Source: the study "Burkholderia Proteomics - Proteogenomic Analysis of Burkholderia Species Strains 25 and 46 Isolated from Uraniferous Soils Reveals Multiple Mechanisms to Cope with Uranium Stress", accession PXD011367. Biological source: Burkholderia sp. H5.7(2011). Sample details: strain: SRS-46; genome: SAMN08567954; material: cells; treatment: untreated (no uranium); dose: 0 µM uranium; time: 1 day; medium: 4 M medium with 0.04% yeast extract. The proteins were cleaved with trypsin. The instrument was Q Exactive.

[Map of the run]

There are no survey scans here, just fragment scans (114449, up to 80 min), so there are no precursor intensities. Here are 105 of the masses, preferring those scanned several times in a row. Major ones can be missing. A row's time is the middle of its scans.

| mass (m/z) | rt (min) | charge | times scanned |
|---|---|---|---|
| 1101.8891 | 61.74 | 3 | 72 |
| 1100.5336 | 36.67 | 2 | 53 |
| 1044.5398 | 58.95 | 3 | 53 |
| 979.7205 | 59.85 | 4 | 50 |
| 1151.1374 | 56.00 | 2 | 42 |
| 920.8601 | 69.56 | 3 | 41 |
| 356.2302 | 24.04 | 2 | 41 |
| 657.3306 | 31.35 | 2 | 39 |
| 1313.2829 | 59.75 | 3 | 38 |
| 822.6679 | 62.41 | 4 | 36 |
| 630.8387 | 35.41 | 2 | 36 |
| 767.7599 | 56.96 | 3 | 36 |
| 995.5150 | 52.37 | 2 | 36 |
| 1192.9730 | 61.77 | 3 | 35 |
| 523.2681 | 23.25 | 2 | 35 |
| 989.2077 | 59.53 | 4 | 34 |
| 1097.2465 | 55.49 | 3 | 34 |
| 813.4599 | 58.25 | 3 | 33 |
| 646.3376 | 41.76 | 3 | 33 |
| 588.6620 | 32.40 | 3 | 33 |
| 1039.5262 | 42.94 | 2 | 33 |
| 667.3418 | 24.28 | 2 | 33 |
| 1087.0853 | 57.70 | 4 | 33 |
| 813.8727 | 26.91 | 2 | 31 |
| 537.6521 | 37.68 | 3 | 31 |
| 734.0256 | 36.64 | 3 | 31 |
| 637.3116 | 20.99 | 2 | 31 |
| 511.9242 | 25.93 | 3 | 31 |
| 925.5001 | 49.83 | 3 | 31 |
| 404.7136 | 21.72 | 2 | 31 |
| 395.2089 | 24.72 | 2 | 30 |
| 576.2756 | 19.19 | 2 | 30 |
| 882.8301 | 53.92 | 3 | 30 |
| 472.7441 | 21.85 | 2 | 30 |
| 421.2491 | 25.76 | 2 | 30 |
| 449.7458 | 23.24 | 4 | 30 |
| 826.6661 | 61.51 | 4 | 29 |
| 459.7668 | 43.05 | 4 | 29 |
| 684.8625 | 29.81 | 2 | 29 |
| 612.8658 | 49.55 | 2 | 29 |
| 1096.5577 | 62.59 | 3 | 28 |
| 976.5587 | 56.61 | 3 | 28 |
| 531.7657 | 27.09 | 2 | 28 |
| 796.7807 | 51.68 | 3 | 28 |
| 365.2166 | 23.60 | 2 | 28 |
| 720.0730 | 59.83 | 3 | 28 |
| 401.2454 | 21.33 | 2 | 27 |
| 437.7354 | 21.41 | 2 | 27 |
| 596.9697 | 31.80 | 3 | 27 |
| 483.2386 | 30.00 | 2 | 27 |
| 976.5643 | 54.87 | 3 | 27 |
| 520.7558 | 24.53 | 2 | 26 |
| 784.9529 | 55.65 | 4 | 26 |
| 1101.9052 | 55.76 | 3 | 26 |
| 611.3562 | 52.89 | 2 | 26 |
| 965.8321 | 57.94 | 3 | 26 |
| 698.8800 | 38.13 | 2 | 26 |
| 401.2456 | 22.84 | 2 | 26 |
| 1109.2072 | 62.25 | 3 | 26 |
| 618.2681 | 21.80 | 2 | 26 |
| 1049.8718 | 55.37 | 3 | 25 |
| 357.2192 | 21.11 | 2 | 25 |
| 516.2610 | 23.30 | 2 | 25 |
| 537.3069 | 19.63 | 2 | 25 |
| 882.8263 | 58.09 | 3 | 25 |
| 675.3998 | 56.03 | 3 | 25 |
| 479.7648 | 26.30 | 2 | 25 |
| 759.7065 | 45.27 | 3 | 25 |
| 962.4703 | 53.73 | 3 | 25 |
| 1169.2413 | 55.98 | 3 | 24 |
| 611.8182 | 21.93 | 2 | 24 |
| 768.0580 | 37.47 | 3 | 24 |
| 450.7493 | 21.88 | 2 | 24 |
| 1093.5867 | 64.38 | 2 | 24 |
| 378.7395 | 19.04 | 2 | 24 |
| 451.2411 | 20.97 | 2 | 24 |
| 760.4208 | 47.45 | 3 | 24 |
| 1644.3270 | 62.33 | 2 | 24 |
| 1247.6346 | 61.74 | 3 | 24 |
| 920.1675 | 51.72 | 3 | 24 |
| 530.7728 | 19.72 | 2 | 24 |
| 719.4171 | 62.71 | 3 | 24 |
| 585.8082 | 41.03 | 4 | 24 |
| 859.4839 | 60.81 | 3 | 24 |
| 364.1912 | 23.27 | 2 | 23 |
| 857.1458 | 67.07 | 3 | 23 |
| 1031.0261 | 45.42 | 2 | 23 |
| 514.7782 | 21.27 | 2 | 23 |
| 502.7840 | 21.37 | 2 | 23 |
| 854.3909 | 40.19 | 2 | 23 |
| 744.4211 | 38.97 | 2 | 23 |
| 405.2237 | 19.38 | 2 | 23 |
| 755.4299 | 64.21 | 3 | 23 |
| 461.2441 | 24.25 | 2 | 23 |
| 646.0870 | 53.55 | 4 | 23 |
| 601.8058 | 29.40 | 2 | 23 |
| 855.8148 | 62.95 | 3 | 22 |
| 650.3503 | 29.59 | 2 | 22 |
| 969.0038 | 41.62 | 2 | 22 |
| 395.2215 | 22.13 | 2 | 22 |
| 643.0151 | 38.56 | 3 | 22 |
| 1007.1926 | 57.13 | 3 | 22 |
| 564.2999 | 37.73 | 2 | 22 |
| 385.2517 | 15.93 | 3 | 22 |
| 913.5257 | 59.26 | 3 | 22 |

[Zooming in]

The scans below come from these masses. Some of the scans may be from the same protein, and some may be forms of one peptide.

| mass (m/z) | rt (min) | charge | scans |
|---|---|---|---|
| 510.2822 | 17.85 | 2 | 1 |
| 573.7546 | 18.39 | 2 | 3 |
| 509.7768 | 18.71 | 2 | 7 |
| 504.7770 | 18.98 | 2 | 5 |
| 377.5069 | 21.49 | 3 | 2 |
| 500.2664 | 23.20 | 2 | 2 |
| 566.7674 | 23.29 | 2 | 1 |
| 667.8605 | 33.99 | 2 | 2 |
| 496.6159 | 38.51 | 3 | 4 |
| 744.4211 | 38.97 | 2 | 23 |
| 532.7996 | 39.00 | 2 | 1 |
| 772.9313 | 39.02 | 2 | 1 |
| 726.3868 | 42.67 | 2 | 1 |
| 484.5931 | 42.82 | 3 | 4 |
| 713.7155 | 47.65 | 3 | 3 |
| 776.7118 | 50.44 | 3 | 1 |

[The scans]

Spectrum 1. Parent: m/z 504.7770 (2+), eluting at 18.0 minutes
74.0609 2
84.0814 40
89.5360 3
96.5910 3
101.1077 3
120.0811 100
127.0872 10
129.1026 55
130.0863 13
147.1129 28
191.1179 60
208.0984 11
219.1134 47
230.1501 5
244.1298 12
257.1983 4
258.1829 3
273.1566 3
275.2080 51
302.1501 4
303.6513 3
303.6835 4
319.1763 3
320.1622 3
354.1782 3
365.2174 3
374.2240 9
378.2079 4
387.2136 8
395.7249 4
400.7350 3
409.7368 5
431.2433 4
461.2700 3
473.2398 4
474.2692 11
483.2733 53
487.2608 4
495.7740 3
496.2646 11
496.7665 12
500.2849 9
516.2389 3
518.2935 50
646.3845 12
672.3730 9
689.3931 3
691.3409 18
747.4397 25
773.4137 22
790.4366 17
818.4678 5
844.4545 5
Possible sequences:
* FATK(carb)GADKK 0.90
Protein: Large ribosomal subunit protein bL27 (rpmA, A0A106K454, Burkholderia ubonensis)
Interpreted peaks: 147.1129 [y1], 275.2080 [y2], 461.2700 [y4], 518.2935 [y5], 689.3931 [y6], 790.4366 [y7], 395.7249 [y7²⁺], 431.2433 [y8²⁺], 219.1134 [b2], 320.1622 [b3], 129.1026 [y1-H2O], 130.0863 [y1-NH3], 257.1983 [y2-H2O], 258.1829 [y2-NH3], 500.2849 [y5-H2O], 672.3730 [y6-NH3], 773.4137 [y7-NH3], 387.2136 [y7-NH3²⁺], 844.4545 [y8-NH3], 302.1501 [b3-H2O], 191.1179 [a2], 495.7740 [precursor-H2O²⁺], 496.2646 [precursor-NH3²⁺], 244.1298 [int. DK], 273.1566 [int. TK(carb)], 74.0609 [T immonium], 84.0814 [K-NH3 immonium], 101.1077 [K immonium], 120.0811 [F immonium], 496.7665 [precursor-NH3²⁺ M+1]

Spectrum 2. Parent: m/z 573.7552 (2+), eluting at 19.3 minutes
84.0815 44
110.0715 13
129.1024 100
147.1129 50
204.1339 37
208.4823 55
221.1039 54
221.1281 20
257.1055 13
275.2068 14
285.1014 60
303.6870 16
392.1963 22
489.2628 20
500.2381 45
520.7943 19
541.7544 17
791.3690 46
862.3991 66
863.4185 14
Possible sequences:
* M(ox)HAGENVGMGK 0.99
Protein: Large ribosomal subunit protein bL27 (rpmA, A0A106K454, Burkholderia ubonensis)
Interpreted peaks: 147.1129 [y1], 204.1339 [y2], 392.1963 [y4], 791.3690 [y8], 500.2381 [y10²⁺], 285.1014 [b2], 129.1024 [y1-H2O], 221.1039 [b2-CH4SO], 257.1055 [a2], 541.7544 [precursor-CH4SO²⁺], 84.0815 [K-NH3 immonium], 110.0715 [H immonium]

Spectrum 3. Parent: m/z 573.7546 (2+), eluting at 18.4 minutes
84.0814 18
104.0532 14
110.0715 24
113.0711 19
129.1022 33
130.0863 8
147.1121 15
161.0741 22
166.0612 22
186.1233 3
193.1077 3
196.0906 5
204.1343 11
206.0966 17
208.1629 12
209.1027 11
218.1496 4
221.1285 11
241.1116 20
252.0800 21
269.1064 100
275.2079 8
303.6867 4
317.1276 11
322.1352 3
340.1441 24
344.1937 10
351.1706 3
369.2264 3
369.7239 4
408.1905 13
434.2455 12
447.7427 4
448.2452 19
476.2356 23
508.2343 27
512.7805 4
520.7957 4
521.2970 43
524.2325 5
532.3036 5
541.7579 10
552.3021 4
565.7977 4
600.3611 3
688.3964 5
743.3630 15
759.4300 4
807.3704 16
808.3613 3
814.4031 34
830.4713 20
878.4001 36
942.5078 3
Possible sequences:
* MHAGENVGM(ox)GK 0.99
Protein: Large ribosomal subunit protein bL27 (rpmA, A0A106K454, Burkholderia ubonensis)
Interpreted peaks: 147.1121 [y1], 204.1343 [y2], 351.1706 [y3], 408.1905 [y4], 807.3704 [y8], 878.4001 [y9], 508.2343 [y10²⁺], 269.1064 [b2], 340.1441 [b3], 129.1022 [y1-H2O], 130.0863 [y1-NH3], 186.1233 [y2-H2O], 344.1937 [y4-CH4SO], 743.3630 [y8-CH4SO], 814.4031 [y9-CH4SO], 476.2356 [y10-CH4SO²⁺], 322.1352 [b3-H2O], 241.1116 [a2], 541.7579 [precursor-CH4SO²⁺], 209.1027 [int. HA], 84.0814 [K-NH3 immonium], 104.0532 [M immonium], 110.0715 [H immonium]

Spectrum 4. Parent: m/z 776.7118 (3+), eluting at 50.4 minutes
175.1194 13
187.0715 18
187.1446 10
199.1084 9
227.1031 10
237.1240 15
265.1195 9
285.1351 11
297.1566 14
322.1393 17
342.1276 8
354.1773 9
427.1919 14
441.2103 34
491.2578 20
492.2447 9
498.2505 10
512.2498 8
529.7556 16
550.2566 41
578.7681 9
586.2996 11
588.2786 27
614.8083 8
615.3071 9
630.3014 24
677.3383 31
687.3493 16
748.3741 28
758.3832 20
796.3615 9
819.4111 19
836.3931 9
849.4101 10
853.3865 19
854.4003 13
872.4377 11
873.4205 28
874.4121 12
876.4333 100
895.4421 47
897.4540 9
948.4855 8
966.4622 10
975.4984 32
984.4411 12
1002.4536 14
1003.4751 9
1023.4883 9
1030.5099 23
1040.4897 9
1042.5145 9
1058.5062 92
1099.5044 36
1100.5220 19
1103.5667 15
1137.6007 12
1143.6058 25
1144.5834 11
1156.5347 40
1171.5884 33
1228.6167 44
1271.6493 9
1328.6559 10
Possible sequences:
* DATWRPPAYLGPEDAVFHGID as its M+1 isotope 0.99
Protein: a variant or close relative of Aspartate carbamoyltransferase (C5615_27600, A0A2S8IH05, Burkholderia cepacia)
Interpreted peaks: 441.2103 [y4], 588.2786 [y5], 687.3493 [y6], 758.3832 [y7], 873.4205 [y8], 1002.4536 [y9], 1099.5044 [y10], 550.2566 [y10²⁺], 1156.5347 [y11], 578.7681 [y11²⁺], 849.4101 [y16²⁺], 187.0715 [b2], 630.3014 [b5], 895.4421 [b8], 1058.5062 [b9], 529.7556 [b9²⁺], 1171.5884 [b10], 586.2996 [b10²⁺], 1228.6167 [b11], 614.8083 [b11²⁺], 984.4411 [y9-H2O], 1040.4897 [b9-H2O], 1003.4751 [b18-H2O²⁺], 1030.5099 [a9], 199.1084 [int. PE-CO], 227.1031 [int. PE], 285.1351 [int. FH], 342.1276 [int. PED], 615.3071 [b11²⁺ M+1]

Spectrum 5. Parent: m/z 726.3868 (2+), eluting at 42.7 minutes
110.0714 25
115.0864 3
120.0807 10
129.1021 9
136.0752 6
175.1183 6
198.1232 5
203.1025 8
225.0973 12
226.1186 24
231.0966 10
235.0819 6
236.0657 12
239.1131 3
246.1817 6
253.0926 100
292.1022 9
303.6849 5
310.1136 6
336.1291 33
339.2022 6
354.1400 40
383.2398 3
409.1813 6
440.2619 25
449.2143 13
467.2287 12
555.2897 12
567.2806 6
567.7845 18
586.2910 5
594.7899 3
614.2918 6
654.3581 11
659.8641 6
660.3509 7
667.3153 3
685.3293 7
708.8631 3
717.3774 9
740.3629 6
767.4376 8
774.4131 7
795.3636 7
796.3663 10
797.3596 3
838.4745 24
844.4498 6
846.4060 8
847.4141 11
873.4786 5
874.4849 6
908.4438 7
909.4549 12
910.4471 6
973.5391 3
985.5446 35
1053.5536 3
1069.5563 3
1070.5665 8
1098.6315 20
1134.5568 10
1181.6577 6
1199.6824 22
Possible sequences:
* DHTLFALVDGHVK 0.99
Protein: Large ribosomal subunit protein bL27 (rpmA, A0A106K454, Burkholderia ubonensis)
Interpreted peaks: 246.1817 [y2], 383.2398 [y3], 440.2619 [y4], 555.2897 [y5], 654.3581 [y6], 767.4376 [y7], 838.4745 [y8], 985.5446 [y9], 1098.6315 [y10], 1199.6824 [y11], 253.0926 [b2], 354.1400 [b3], 467.2287 [b4], 614.2918 [b5], 685.3293 [b6], 129.1021 [y1-H2O], 1181.6577 [y11-H2O], 659.8641 [y12-H2O²⁺], 660.3509 [y12-NH3²⁺], 235.0819 [b2-H2O], 336.1291 [b3-H2O], 449.2143 [b4-H2O], 667.3153 [b6-H2O], 594.7899 [b11-H2O²⁺], 225.0973 [a2], 717.3774 [precursor-H2O²⁺], 239.1131 [int. HT], 310.1136 [int. DGH], 409.1813 [int. VDGH], 110.0714 [H immonium], 120.0807 [F immonium]

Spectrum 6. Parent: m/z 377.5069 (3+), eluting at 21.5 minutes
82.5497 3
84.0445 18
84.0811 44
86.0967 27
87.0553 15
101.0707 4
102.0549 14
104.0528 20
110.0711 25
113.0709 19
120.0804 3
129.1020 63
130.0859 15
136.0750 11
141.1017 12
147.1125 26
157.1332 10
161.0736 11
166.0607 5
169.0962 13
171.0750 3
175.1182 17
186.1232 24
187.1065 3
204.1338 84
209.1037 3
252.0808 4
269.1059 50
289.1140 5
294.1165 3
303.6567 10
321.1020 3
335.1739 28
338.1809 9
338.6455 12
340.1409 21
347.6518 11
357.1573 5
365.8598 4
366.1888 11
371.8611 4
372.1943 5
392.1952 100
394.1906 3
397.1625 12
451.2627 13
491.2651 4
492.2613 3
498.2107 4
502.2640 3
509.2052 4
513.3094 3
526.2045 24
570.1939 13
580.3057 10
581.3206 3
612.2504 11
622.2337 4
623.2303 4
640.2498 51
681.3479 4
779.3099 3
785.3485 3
Against scan 3, this peptide measures about 16.00 Da lighter. Shared peaks include that scan's b2, b3, y1 and y2. Shifted by that mass: scan 3's y3 to 335.1739, y4 to 392.1952.
Possible sequences:
* MHAGENVGMGK 0.99
Protein: Large ribosomal subunit protein bL27 (rpmA, A0A106K454, Burkholderia ubonensis)
Interpreted peaks: 147.1125 [y1], 204.1338 [y2], 335.1739 [y3], 392.1952 [y4], 491.2651 [y5], 269.1059 [b2], 340.1409 [b3], 397.1625 [b4], 526.2045 [b5], 640.2498 [b6], 129.1020 [y1-H2O], 130.0859 [y1-NH3], 186.1232 [y2-H2O], 187.1065 [y2-NH3], 622.2337 [b6-H2O], 779.3099 [b8-NH3], 498.2107 [a5], 612.2504 [a6], 209.1037 [int. HA], 84.0445 [E-H2O immonium], 84.0811 [K-NH3 immonium], 87.0553 [N immonium], 102.0549 [E immonium], 104.0528 [M immonium], 110.0711 [H immonium]

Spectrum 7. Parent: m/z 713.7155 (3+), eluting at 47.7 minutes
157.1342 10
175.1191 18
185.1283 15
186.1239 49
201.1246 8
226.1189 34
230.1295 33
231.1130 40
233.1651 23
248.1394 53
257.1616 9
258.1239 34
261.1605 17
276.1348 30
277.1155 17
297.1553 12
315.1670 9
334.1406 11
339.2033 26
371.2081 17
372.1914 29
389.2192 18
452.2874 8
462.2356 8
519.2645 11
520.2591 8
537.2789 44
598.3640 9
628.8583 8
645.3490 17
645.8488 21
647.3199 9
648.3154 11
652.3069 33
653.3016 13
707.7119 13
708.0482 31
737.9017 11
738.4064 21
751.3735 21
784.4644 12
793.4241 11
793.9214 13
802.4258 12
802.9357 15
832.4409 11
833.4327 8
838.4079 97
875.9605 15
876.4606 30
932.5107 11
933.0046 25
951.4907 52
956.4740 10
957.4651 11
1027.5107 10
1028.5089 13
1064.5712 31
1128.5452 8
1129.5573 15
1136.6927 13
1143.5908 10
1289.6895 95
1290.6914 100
Possible sequences:
* QFLFEGKPQLLSVDQFSR 0.50
* QFLFEGKPQLISVDQFSR 0.50
Leucine and isoleucine cannot be told apart here.
Protein: Aspartate carbamoyltransferase (C5615_27600, A0A2S8IH05, Burkholderia cepacia)
Interpreted peaks (top candidate): 175.1191 [y1], 537.2789 [y4], 652.3069 [y5], 751.3735 [y6], 838.4079 [y7], 951.4907 [y8], 1064.5712 [y9], 1289.6895 [y11], 645.3490 [y11²⁺], 737.9017 [y13²⁺], 802.4258 [y14²⁺], 875.9605 [y15²⁺], 932.5107 [y16²⁺], 276.1348 [b2], 389.2192 [b3], 793.9214 [y14-NH3²⁺], 258.1239 [b2-H2O], 371.2081 [b3-H2O], 372.1914 [b3-NH3], 519.2645 [b4-NH3], 647.3199 [b5-H2O], 832.4409 [b7-H2O], 793.4241 [b14-NH3²⁺], 248.1394 [a2], 707.7119 [precursor-H2O³⁺], 186.1239 [int. GK], 201.1246 [int. LS], 226.1189 [int. PQ], 233.1651 [int. FL-CO], 261.1605 [int. FL], 297.1553 [int. EGK-H2O], 315.1670 [int. EGK], 334.1406 [int. FEG], 339.2033 [int. PQL], 452.2874 [int. PQLL], 462.2356 [int. FEGK], 645.8488 [y11²⁺ M+1], 708.0482 [precursor-H2O³⁺ M+1], 876.4606 [y15²⁺ M+1], 933.0046 [y16²⁺ M+1], 1290.6914 [y11 M+1]

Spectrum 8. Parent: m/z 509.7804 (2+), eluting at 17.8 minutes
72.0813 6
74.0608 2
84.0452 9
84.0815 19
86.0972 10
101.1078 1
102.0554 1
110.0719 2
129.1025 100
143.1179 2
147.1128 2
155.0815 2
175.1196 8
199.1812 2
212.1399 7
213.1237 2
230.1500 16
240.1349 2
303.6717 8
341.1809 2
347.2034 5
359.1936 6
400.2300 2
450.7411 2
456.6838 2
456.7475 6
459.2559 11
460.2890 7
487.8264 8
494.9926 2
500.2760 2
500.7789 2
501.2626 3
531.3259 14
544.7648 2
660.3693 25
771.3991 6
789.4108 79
Possible sequences:
* TKEEALATR 0.99
Protein: TetR family transcriptional regulator (WK53_03220, A0AAW3NDC4, Burkholderia ubonensis)
Interpreted peaks: 175.1196 [y1], 347.2034 [y3], 460.2890 [y4], 531.3259 [y5], 660.3693 [y6], 789.4108 [y7], 459.2559 [y8²⁺], 230.1500 [b2], 359.1936 [b3], 771.3991 [y7-H2O], 450.7411 [y8-NH3²⁺], 212.1399 [b2-H2O], 213.1237 [b2-NH3], 341.1809 [b3-H2O], 74.0608 [a1], 500.7789 [precursor-H2O²⁺], 501.2626 [precursor-NH3²⁺], 84.0452 [E-H2O immonium], 84.0815 [K-NH3 immonium], 86.0972 [L/I immonium], 101.1078 [K immonium], 102.0554 [E immonium]

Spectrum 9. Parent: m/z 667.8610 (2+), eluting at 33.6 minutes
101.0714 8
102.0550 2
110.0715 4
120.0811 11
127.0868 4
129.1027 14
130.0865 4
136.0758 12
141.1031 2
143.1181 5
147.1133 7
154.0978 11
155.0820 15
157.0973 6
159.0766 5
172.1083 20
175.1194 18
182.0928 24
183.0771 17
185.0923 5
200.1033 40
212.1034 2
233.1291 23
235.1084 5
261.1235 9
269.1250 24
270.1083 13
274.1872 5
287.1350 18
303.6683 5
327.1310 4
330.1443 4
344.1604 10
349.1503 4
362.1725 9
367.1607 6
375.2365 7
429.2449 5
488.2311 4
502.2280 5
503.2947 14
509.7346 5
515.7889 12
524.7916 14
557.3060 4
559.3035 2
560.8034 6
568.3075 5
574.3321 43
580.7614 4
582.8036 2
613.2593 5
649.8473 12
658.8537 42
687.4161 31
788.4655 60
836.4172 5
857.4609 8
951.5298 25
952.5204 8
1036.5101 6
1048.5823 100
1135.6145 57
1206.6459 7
Possible sequences:
* QASPYTLAQTVR 0.99
Protein: L-lactate permease (VL15_01785, A0A0J5XJF8, Burkholderia cepacia)
Interpreted peaks: 175.1194 [y1], 274.1872 [y2], 375.2365 [y3], 503.2947 [y4], 574.3321 [y5], 687.4161 [y6], 788.4655 [y7], 951.5298 [y8], 1048.5823 [y9], 524.7916 [y9²⁺], 1135.6145 [y10], 568.3075 [y10²⁺], 1206.6459 [y11], 200.1033 [b2], 287.1350 [b3], 557.3060 [y5-NH3], 515.7889 [y9-H2O²⁺], 559.3035 [y10-H2O²⁺], 182.0928 [b2-H2O], 183.0771 [b2-NH3], 269.1250 [b3-H2O], 270.1083 [b3-NH3], 367.1607 [b4-NH3], 101.0714 [a1], 172.1083 [a2], 658.8537 [precursor-H2O²⁺], 157.0973 [int. SP-CO], 159.0766 [int. AS], 185.0923 [int. SP], 233.1291 [int. PY-CO], 261.1235 [int. PY], 344.1604 [int. PYT-H2O], 362.1725 [int. PYT], 136.0758 [Y immonium]

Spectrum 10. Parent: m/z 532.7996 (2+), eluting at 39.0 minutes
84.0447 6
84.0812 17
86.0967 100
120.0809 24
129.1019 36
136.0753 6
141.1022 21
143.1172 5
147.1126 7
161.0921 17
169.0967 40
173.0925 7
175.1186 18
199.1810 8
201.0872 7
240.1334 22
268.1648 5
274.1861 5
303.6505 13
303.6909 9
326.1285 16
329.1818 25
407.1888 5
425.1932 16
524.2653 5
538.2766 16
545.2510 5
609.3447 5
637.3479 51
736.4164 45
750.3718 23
Possible sequences:
* H(cam)MVIVVPAAA 0.50
* (cam)-HMVIVVPAAA 0.15
* HM(cam)VIVVPAAA 0.10
The site of the modification is ambiguous.
Protein: Large ribosomal subunit protein bL27 (rpmA, A0A106K454, Burkholderia ubonensis), if the peptide is right
Interpreted peaks (top candidate): 161.0921 [y2], 329.1818 [y4], 326.1285 [b2], 425.1932 [b3], 538.2766 [b4], 637.3479 [b5], 736.4164 [b6], 407.1888 [b3-H2O], 141.1022 [int. PA-CO], 169.0967 [int. PA], 240.1334 [int. PAA], 268.1648 [int. VPA], 86.0967 [L/I immonium]

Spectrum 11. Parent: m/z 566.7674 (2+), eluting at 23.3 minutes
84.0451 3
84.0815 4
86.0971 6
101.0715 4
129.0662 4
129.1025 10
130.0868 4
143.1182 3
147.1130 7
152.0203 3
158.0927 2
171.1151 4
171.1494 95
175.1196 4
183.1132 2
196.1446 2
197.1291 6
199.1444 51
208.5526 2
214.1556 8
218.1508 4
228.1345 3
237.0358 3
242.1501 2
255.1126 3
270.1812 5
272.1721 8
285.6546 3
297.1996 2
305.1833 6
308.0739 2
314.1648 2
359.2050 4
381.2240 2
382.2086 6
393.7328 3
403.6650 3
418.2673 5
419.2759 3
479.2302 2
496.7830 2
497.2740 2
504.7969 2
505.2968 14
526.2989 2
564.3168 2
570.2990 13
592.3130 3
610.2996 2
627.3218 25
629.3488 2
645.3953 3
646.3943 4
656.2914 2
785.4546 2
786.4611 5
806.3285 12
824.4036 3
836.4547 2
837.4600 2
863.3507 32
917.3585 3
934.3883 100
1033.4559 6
Possible sequences: no peptide assigned

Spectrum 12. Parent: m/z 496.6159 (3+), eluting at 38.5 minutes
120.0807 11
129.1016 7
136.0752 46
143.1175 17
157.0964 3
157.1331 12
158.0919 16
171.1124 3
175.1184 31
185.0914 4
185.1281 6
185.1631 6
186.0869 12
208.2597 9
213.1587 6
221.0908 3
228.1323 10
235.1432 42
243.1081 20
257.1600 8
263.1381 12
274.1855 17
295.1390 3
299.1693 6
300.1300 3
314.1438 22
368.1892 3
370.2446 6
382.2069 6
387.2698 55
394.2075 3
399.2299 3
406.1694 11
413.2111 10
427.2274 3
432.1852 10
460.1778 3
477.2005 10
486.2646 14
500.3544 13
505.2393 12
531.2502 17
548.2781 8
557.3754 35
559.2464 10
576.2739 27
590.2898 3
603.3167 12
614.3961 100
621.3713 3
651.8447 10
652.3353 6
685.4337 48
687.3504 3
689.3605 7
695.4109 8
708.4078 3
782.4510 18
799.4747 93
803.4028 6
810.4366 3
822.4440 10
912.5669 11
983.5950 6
Possible sequences:
* VYGGQAINAGGIIVR 0.99
Protein: Large ribosomal subunit protein bL27 (rpmA, A0A106K454, Burkholderia ubonensis)
Interpreted peaks: 175.1184 [y1], 274.1855 [y2], 387.2698 [y3], 500.3544 [y4], 557.3754 [y5], 614.3961 [y6], 685.4337 [y7], 799.4747 [y8], 912.5669 [y9], 983.5950 [y10], 263.1381 [b2], 505.2393 [b5], 576.2739 [b6], 689.3605 [b7], 803.4028 [b8], 158.0919 [y1-NH3], 257.1600 [y2-NH3], 370.2446 [y3-NH3], 782.4510 [y8-NH3], 559.2464 [b6-NH3], 235.1432 [a2], 548.2781 [a6], 143.1175 [int. GI-CO], 157.1331 [int. AI-CO], 171.1124 [int. GI], 185.1281 [int. AI], 185.1631 [int. IV-CO], 213.1587 [int. IV], 221.0908 [int. YG], 228.1323 [int. IN], 299.1693 [int. AIN], 300.1300 [int. NAGG], 406.1694 [int. YGGQ], 136.0752 [Y immonium]
Probable second peptide in the scan: GAGGALTGLPIAHKDVFVTR, 4+, precursor 495.78. Ions: 186.0869 [b3], 243.1081 [b4], 314.1438 [b5], 427.2274 [b6], 621.3713 [y5]

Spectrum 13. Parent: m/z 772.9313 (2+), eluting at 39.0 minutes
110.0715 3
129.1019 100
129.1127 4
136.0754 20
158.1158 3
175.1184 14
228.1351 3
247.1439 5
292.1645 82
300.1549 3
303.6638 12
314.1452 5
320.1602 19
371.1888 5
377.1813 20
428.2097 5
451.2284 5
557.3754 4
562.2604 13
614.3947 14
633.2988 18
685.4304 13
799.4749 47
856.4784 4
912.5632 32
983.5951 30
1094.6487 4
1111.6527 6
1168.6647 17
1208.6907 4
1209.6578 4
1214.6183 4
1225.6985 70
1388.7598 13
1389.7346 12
Relative to scan 12, this peptide measures about 57.02 Da heavier. Shared peaks include scan 12's y1, y5, y6, y7, y8, y9 and y10. Moved by the same mass: scan 12's b2 to 320.1602, b5 to 562.2604, b6 to 633.2988.
Possible sequences:
* (cam)-VYGGQAINAGGIIVR 0.85
Protein: Large ribosomal subunit protein bL27 (rpmA, A0A106K454, Burkholderia ubonensis)
Interpreted peaks: 175.1184 [y1], 557.3754 [y5], 614.3947 [y6], 685.4304 [y7], 799.4749 [y8], 912.5632 [y9], 983.5951 [y10], 1111.6527 [y11], 1168.6647 [y12], 1225.6985 [y13], 1388.7598 [y14], 320.1602 [b2], 377.1813 [b3], 562.2604 [b5], 633.2988 [b6], 129.1019 [a1], 292.1645 [a2], 228.1351 [int. IN], 314.1452 [int. GGQA], 129.1127 [R immonium], 136.0754 [Y immonium]

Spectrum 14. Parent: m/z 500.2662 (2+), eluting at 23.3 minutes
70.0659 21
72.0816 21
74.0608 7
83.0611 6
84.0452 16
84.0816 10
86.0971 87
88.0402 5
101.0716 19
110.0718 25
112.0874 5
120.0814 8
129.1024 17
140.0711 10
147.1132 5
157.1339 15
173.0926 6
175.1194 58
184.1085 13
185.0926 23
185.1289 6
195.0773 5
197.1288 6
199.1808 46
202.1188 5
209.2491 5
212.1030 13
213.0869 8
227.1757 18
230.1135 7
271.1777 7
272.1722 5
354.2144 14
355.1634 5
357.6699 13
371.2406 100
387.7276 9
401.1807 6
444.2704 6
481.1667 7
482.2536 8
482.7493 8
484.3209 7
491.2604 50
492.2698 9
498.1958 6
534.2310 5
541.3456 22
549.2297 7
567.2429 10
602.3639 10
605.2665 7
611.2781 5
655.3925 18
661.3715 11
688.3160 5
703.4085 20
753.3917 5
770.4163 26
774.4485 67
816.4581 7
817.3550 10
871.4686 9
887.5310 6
Possible sequences:
* QTDNGIPVR 0.99
Protein: Aspartate carbamoyltransferase (C5615_27600, A0A2S8IH05, Burkholderia cepacia)
Interpreted peaks: 175.1194 [y1], 371.2406 [y3], 484.3209 [y4], 541.3456 [y5], 271.1777 [y5²⁺], 655.3925 [y6], 770.4163 [y7], 871.4686 [y8], 230.1135 [b2], 354.2144 [y3-NH3], 753.3917 [y7-NH3], 212.1030 [b2-H2O], 213.0869 [b2-NH3], 498.1958 [b5-H2O], 611.2781 [b6-H2O], 101.0716 [a1], 202.1188 [a2], 491.2604 [precursor-H2O²⁺], 197.1288 [int. PV], 70.0659 [P immonium], 72.0816 [V immonium], 74.0608 [T immonium], 84.0452 [Q-NH3 immonium], 86.0971 [L/I immonium], 88.0402 [D immonium], 112.0874 [R-NH3 immonium]
Probable second peptide in the scan: IIATGELKR, 2+, precursor 500.81. Ions: 227.1757 [b2], 602.3639 [y5], 703.4085 [y6], 774.4485 [y7], 887.5310 [y8]

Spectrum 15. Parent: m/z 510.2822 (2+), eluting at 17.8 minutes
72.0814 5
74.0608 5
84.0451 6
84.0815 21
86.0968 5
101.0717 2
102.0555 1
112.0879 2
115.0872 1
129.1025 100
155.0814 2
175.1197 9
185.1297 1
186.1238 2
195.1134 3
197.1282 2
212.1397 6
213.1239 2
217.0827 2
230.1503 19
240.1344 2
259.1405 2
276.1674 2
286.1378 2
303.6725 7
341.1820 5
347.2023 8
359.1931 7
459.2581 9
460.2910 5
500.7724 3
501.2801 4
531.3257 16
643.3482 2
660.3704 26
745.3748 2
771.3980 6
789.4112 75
Possible sequences:
* TKEEALATR as its M+1 isotope 0.99
Protein: TetR family transcriptional regulator (WK53_03220, A0AAW3NDC4, Burkholderia ubonensis)
Interpreted peaks: 175.1197 [y1], 276.1674 [y2], 347.2023 [y3], 460.2910 [y4], 531.3257 [y5], 660.3704 [y6], 789.4112 [y7], 459.2581 [y8²⁺], 230.1503 [b2], 359.1931 [b3], 259.1405 [y2-NH3], 643.3482 [y6-NH3], 771.3980 [y7-H2O], 212.1397 [b2-H2O], 213.1239 [b2-NH3], 341.1820 [b3-H2O], 74.0608 [a1], 500.7724 [precursor-H2O²⁺], 185.1297 [int. AL], 84.0451 [E-H2O immonium], 84.0815 [K-NH3 immonium], 86.0968 [L/I immonium], 102.0555 [E immonium], 112.0879 [R-NH3 immonium]

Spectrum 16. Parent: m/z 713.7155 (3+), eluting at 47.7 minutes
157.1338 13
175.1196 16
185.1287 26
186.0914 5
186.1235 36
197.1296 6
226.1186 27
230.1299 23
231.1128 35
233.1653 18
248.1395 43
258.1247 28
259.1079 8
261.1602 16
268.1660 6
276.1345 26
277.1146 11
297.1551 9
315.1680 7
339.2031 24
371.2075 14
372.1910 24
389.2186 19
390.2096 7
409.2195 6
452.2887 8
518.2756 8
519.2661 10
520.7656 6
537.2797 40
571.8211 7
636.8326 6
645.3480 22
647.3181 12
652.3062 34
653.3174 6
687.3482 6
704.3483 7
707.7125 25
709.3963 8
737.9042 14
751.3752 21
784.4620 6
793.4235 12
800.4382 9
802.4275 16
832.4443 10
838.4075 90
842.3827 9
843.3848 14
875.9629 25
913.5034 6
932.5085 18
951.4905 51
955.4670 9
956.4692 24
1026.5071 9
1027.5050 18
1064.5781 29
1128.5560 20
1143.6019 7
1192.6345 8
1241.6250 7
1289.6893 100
Possible sequences:
* QFLFEGKPQLLSVDQFSR 0.50
* QFLFEGKPQLISVDQFSR 0.50
Leucine and isoleucine cannot be told apart here.
Protein: Aspartate carbamoyltransferase (C5615_27600, A0A2S8IH05, Burkholderia cepacia)
Interpreted peaks (top candidate): 175.1196 [y1], 409.2195 [y3], 537.2797 [y4], 652.3062 [y5], 751.3752 [y6], 838.4075 [y7], 951.4905 [y8], 1064.5781 [y9], 1192.6345 [y10], 1289.6893 [y11], 645.3480 [y11²⁺], 709.3963 [y12²⁺], 737.9042 [y13²⁺], 802.4275 [y14²⁺], 875.9629 [y15²⁺], 932.5085 [y16²⁺], 276.1345 [b2], 389.2186 [b3], 636.8326 [y11-NH3²⁺], 258.1247 [b2-H2O], 259.1079 [b2-NH3], 371.2075 [b3-H2O], 372.1910 [b3-NH3], 518.2756 [b4-H2O], 519.2661 [b4-NH3], 647.3181 [b5-H2O], 704.3483 [b6-H2O], 832.4443 [b7-H2O], 793.4235 [b14-NH3²⁺], 248.1395 [a2], 707.7125 [precursor-H2O³⁺], 186.1235 [int. GK], 226.1186 [int. PQ], 233.1653 [int. FL-CO], 261.1602 [int. FL], 297.1551 [int. EGK-H2O], 315.1680 [int. EGK], 339.2031 [int. PQL], 452.2887 [int. PQLL]

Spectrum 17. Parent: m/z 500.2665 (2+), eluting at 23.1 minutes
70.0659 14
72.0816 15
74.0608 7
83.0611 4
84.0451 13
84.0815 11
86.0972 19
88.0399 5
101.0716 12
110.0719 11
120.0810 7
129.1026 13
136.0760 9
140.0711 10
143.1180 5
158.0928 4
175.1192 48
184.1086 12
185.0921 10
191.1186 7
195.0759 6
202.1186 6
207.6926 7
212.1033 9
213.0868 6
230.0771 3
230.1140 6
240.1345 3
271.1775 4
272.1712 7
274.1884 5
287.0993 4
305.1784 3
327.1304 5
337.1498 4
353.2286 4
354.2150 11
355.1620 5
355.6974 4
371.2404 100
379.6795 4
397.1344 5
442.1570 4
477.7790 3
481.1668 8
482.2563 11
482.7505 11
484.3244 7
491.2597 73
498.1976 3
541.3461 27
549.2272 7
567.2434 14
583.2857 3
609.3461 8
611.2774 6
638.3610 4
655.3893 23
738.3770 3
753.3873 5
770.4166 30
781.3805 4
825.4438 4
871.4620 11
Same precursor as scan 14 and at about the same time. Shared peaks include that scan's y1, y3, y4, y5, y5²⁺, y6, y7 and y8.
Possible sequences:
* QTDNGIPVR 0.99
Protein: Aspartate carbamoyltransferase (C5615_27600, A0A2S8IH05, Burkholderia cepacia)
Interpreted peaks: 175.1192 [y1], 274.1884 [y2], 371.2404 [y3], 484.3244 [y4], 541.3461 [y5], 271.1775 [y5²⁺], 655.3893 [y6], 770.4166 [y7], 871.4620 [y8], 230.1140 [b2], 158.0928 [y1-NH3], 353.2286 [y3-H2O], 354.2150 [y3-NH3], 638.3610 [y6-NH3], 753.3873 [y7-NH3], 212.1033 [b2-H2O], 213.0868 [b2-NH3], 327.1304 [b3-H2O], 442.1570 [b4-NH3], 498.1976 [b5-H2O], 611.2774 [b6-H2O], 101.0716 [a1], 202.1186 [a2], 491.2597 [precursor-H2O²⁺], 230.0771 [int. DN], 287.0993 [int. DNG], 70.0659 [P immonium], 72.0816 [V immonium], 74.0608 [T immonium], 84.0451 [Q-NH3 immonium], 86.0972 [L/I immonium], 88.0399 [D immonium]

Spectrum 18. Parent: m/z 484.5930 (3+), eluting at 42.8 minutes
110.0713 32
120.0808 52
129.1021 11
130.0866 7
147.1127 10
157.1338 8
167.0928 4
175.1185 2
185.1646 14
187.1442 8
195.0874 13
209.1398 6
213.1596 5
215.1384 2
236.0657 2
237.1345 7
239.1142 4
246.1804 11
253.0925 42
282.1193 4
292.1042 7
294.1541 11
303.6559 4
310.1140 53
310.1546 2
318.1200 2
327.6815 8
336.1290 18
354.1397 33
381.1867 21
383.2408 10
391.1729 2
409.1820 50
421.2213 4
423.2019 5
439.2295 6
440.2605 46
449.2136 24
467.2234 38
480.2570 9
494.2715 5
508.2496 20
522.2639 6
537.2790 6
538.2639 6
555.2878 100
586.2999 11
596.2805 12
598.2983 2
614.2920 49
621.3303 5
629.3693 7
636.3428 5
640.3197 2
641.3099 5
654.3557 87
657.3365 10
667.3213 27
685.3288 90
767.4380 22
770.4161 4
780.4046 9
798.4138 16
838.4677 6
The same neutral mass as scan 5, in a different charge state and at about the same time. The peaks in common include scan 5's b5, b6, y2, y3, y4, y5, y6 and y7.
Possible sequences:
* DHTLFALVDGHVK 0.99
Protein: Large ribosomal subunit protein bL27 (rpmA, A0A106K454, Burkholderia ubonensis)
Interpreted peaks: 147.1127 [y1], 246.1804 [y2], 383.2408 [y3], 440.2605 [y4], 555.2878 [y5], 654.3557 [y6], 327.6815 [y6²⁺], 767.4380 [y7], 253.0925 [b2], 354.1397 [b3], 467.2234 [b4], 614.2920 [b5], 685.3288 [b6], 798.4138 [b7], 129.1021 [y1-H2O], 130.0866 [y1-NH3], 537.2790 [y5-H2O], 538.2639 [y5-NH3], 636.3428 [y6-H2O], 336.1290 [b3-H2O], 449.2136 [b4-H2O], 596.2805 [b5-H2O], 667.3213 [b6-H2O], 780.4046 [b7-H2O], 439.2295 [a4], 586.2999 [a5], 657.3365 [a6], 770.4161 [a7], 167.0928 [int. GH-CO], 185.1646 [int. LV-CO], 187.1442 [int. TL-CO], 195.0874 [int. GH], 209.1398 [int. HV-CO], 213.1596 [int. LV], 215.1384 [int. TL], 237.1345 [int. HV], 239.1142 [int. HT], 294.1541 [int. GHV], 310.1140 [int. DGH], 409.1820 [int. VDGH], 110.0713 [H immonium], 120.0808 [F immonium]

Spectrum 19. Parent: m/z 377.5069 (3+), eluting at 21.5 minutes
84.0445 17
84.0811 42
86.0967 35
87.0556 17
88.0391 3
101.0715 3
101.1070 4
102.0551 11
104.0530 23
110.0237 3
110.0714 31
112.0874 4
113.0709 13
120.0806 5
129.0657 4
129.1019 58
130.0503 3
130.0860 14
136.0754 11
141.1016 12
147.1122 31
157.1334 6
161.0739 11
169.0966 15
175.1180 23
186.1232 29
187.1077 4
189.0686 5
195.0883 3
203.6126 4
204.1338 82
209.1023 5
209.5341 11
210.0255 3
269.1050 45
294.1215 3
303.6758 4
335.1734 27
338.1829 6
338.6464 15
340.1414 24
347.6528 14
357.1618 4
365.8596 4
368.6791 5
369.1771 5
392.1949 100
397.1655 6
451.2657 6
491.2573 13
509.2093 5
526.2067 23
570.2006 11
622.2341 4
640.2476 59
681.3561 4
Same precursor as scan 6 and at about the same time. Shared peaks include scan 6's b4, b5, b6, y1, y2, y3, y4 and y5.
Possible sequences:
* MHAGENVGMGK 0.99
Protein: Large ribosomal subunit protein bL27 (rpmA, A0A106K454, Burkholderia ubonensis)
Interpreted peaks: 147.1122 [y1], 204.1338 [y2], 335.1734 [y3], 392.1949 [y4], 491.2573 [y5], 269.1050 [b2], 340.1414 [b3], 397.1655 [b4], 526.2067 [b5], 640.2476 [b6], 129.1019 [y1-H2O], 130.0860 [y1-NH3], 186.1232 [y2-H2O], 187.1077 [y2-NH3], 622.2341 [b6-H2O], 101.0715 [int. AG-CO], 129.0657 [int. AG], 161.0739 [int. GM-CO], 189.0686 [int. GM], 209.1023 [int. HA], 84.0445 [E-H2O immonium], 84.0811 [K-NH3 immonium], 87.0556 [N immonium], 101.1070 [K immonium], 102.0551 [E immonium], 104.0530 [M immonium], 110.0714 [H immonium]

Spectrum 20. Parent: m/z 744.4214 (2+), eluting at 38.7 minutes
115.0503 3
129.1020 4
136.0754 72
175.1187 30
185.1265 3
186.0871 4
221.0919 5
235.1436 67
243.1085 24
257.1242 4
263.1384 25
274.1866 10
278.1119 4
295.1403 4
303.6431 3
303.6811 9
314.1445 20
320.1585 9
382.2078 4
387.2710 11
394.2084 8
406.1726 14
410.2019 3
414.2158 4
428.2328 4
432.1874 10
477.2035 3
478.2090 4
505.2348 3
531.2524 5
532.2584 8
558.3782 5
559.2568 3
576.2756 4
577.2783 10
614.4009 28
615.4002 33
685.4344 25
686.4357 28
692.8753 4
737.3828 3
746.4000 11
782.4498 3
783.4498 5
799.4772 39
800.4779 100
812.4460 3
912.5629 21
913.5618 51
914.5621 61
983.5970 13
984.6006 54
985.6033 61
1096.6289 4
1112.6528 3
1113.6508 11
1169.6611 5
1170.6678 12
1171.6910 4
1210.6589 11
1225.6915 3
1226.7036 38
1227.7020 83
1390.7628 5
The same neutral mass as scan 12, in a different charge state and at about the same time. Recurring here: scan 12's y1, y2, y3, y6, y7, y8, y9 and y10.
Possible sequences:
* VYGGQAINAGGIIVR 0.99
Protein: Large ribosomal subunit protein bL27 (rpmA, A0A106K454, Burkholderia ubonensis)
Interpreted peaks: 175.1187 [y1], 274.1866 [y2], 387.2710 [y3], 614.4009 [y6], 685.4344 [y7], 799.4772 [y8], 912.5629 [y9], 983.5970 [y10], 1225.6915 [y13], 263.1384 [b2], 320.1585 [b3], 505.2348 [b5], 576.2756 [b6], 782.4498 [y8-NH3], 235.1436 [a2], 186.0871 [int. AGG], 243.1085 [int. GGQ], 257.1242 [int. GQA], 278.1119 [int. YGG], 314.1445 [int. GGQA], 406.1726 [int. YGGQ], 136.0754 [Y immonium]

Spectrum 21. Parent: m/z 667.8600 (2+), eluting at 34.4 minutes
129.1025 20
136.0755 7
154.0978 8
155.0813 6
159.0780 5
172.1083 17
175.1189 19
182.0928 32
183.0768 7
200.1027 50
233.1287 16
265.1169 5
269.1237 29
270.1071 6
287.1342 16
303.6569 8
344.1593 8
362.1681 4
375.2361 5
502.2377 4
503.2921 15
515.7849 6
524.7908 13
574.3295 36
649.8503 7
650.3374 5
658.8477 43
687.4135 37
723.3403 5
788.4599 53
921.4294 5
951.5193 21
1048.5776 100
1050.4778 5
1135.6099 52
The same precursor as scan 9. The peaks in common include scan 9's y4, y5, y6, y7, y8, y9, y9²⁺ and y10.
Possible sequences:
* QASPYTLAQTVR 0.99
Protein: L-lactate permease (VL15_01785, A0A0J5XJF8, Burkholderia cepacia)
Interpreted peaks: 175.1189 [y1], 375.2361 [y3], 503.2921 [y4], 574.3295 [y5], 687.4135 [y6], 788.4599 [y7], 951.5193 [y8], 1048.5776 [y9], 524.7908 [y9²⁺], 1135.6099 [y10], 200.1027 [b2], 287.1342 [b3], 515.7849 [y9-H2O²⁺], 182.0928 [b2-H2O], 183.0768 [b2-NH3], 269.1237 [b3-H2O], 270.1071 [b3-NH3], 172.1083 [a2], 658.8477 [precursor-H2O²⁺], 159.0780 [int. AS], 265.1169 [int. YT], 344.1593 [int. PYT-H2O], 362.1681 [int. PYT], 136.0755 [Y immonium]

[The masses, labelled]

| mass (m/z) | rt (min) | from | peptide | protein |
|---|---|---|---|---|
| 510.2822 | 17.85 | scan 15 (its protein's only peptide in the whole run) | TKEEALATR as its M+1 isotope | TetR family transcriptional regulator (A0AAW3NDC4) (rests on one peptide) |
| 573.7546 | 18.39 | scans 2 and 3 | MHAGENVGM(ox)GK | rpmA |
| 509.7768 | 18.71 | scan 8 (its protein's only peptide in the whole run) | TKEEALATR | TetR family transcriptional regulator (A0AAW3NDC4) (rests on one peptide) |
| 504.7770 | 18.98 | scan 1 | FATK(carb)GADKK | rpmA |
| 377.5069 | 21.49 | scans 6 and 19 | MHAGENVGMGK | rpmA |
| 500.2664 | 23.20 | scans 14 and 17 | QTDNGIPVR | Aspartate carbamoyltransferase (A0A2S8IH05) |
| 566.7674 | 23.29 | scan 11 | unassigned | - |
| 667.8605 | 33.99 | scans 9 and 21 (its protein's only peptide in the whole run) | QASPYTLAQTVR | L-lactate permease (A0A0J5XJF8) (rests on one peptide) |
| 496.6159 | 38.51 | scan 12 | VYGGQAINAGGIIVR | rpmA |
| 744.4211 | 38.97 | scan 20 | VYGGQAINAGGIIVR | rpmA |
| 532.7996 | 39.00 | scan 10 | H(cam)MVIVVPAAA (only a guess) | rpmA, if the peptide is right |
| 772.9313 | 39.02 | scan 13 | (cam)-VYGGQAINAGGIIVR | rpmA |
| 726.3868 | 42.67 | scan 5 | DHTLFALVDGHVK | rpmA |
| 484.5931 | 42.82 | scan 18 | DHTLFALVDGHVK | rpmA |
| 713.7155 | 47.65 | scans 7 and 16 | QFLFEGKPQLLSVDQFSR (I or L uncertain) | Aspartate carbamoyltransferase (A0A2S8IH05) |
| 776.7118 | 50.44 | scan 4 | DATWRPPAYLGPEDAVFHGID as its M+1 isotope | a variant or close relative of Aspartate carbamoyltransferase (A0A2S8IH05) |

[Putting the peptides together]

- Scans 1, 2, 3, 5, 6, 12, 13, 18, 19 and 20: 4 peptides of Large ribosomal subunit protein bL27 (rpmA, A0A106K454, Burkholderia ubonensis). These scans cover residues 25-39 and 45-77 of its 87 residues. Scan 10 may belong here too.
- Scans 4, 7, 14, 16 and 17: 3 peptides of Aspartate carbamoyltransferase (C5615_27600, A0A2S8IH05, Burkholderia cepacia) or of its close relatives.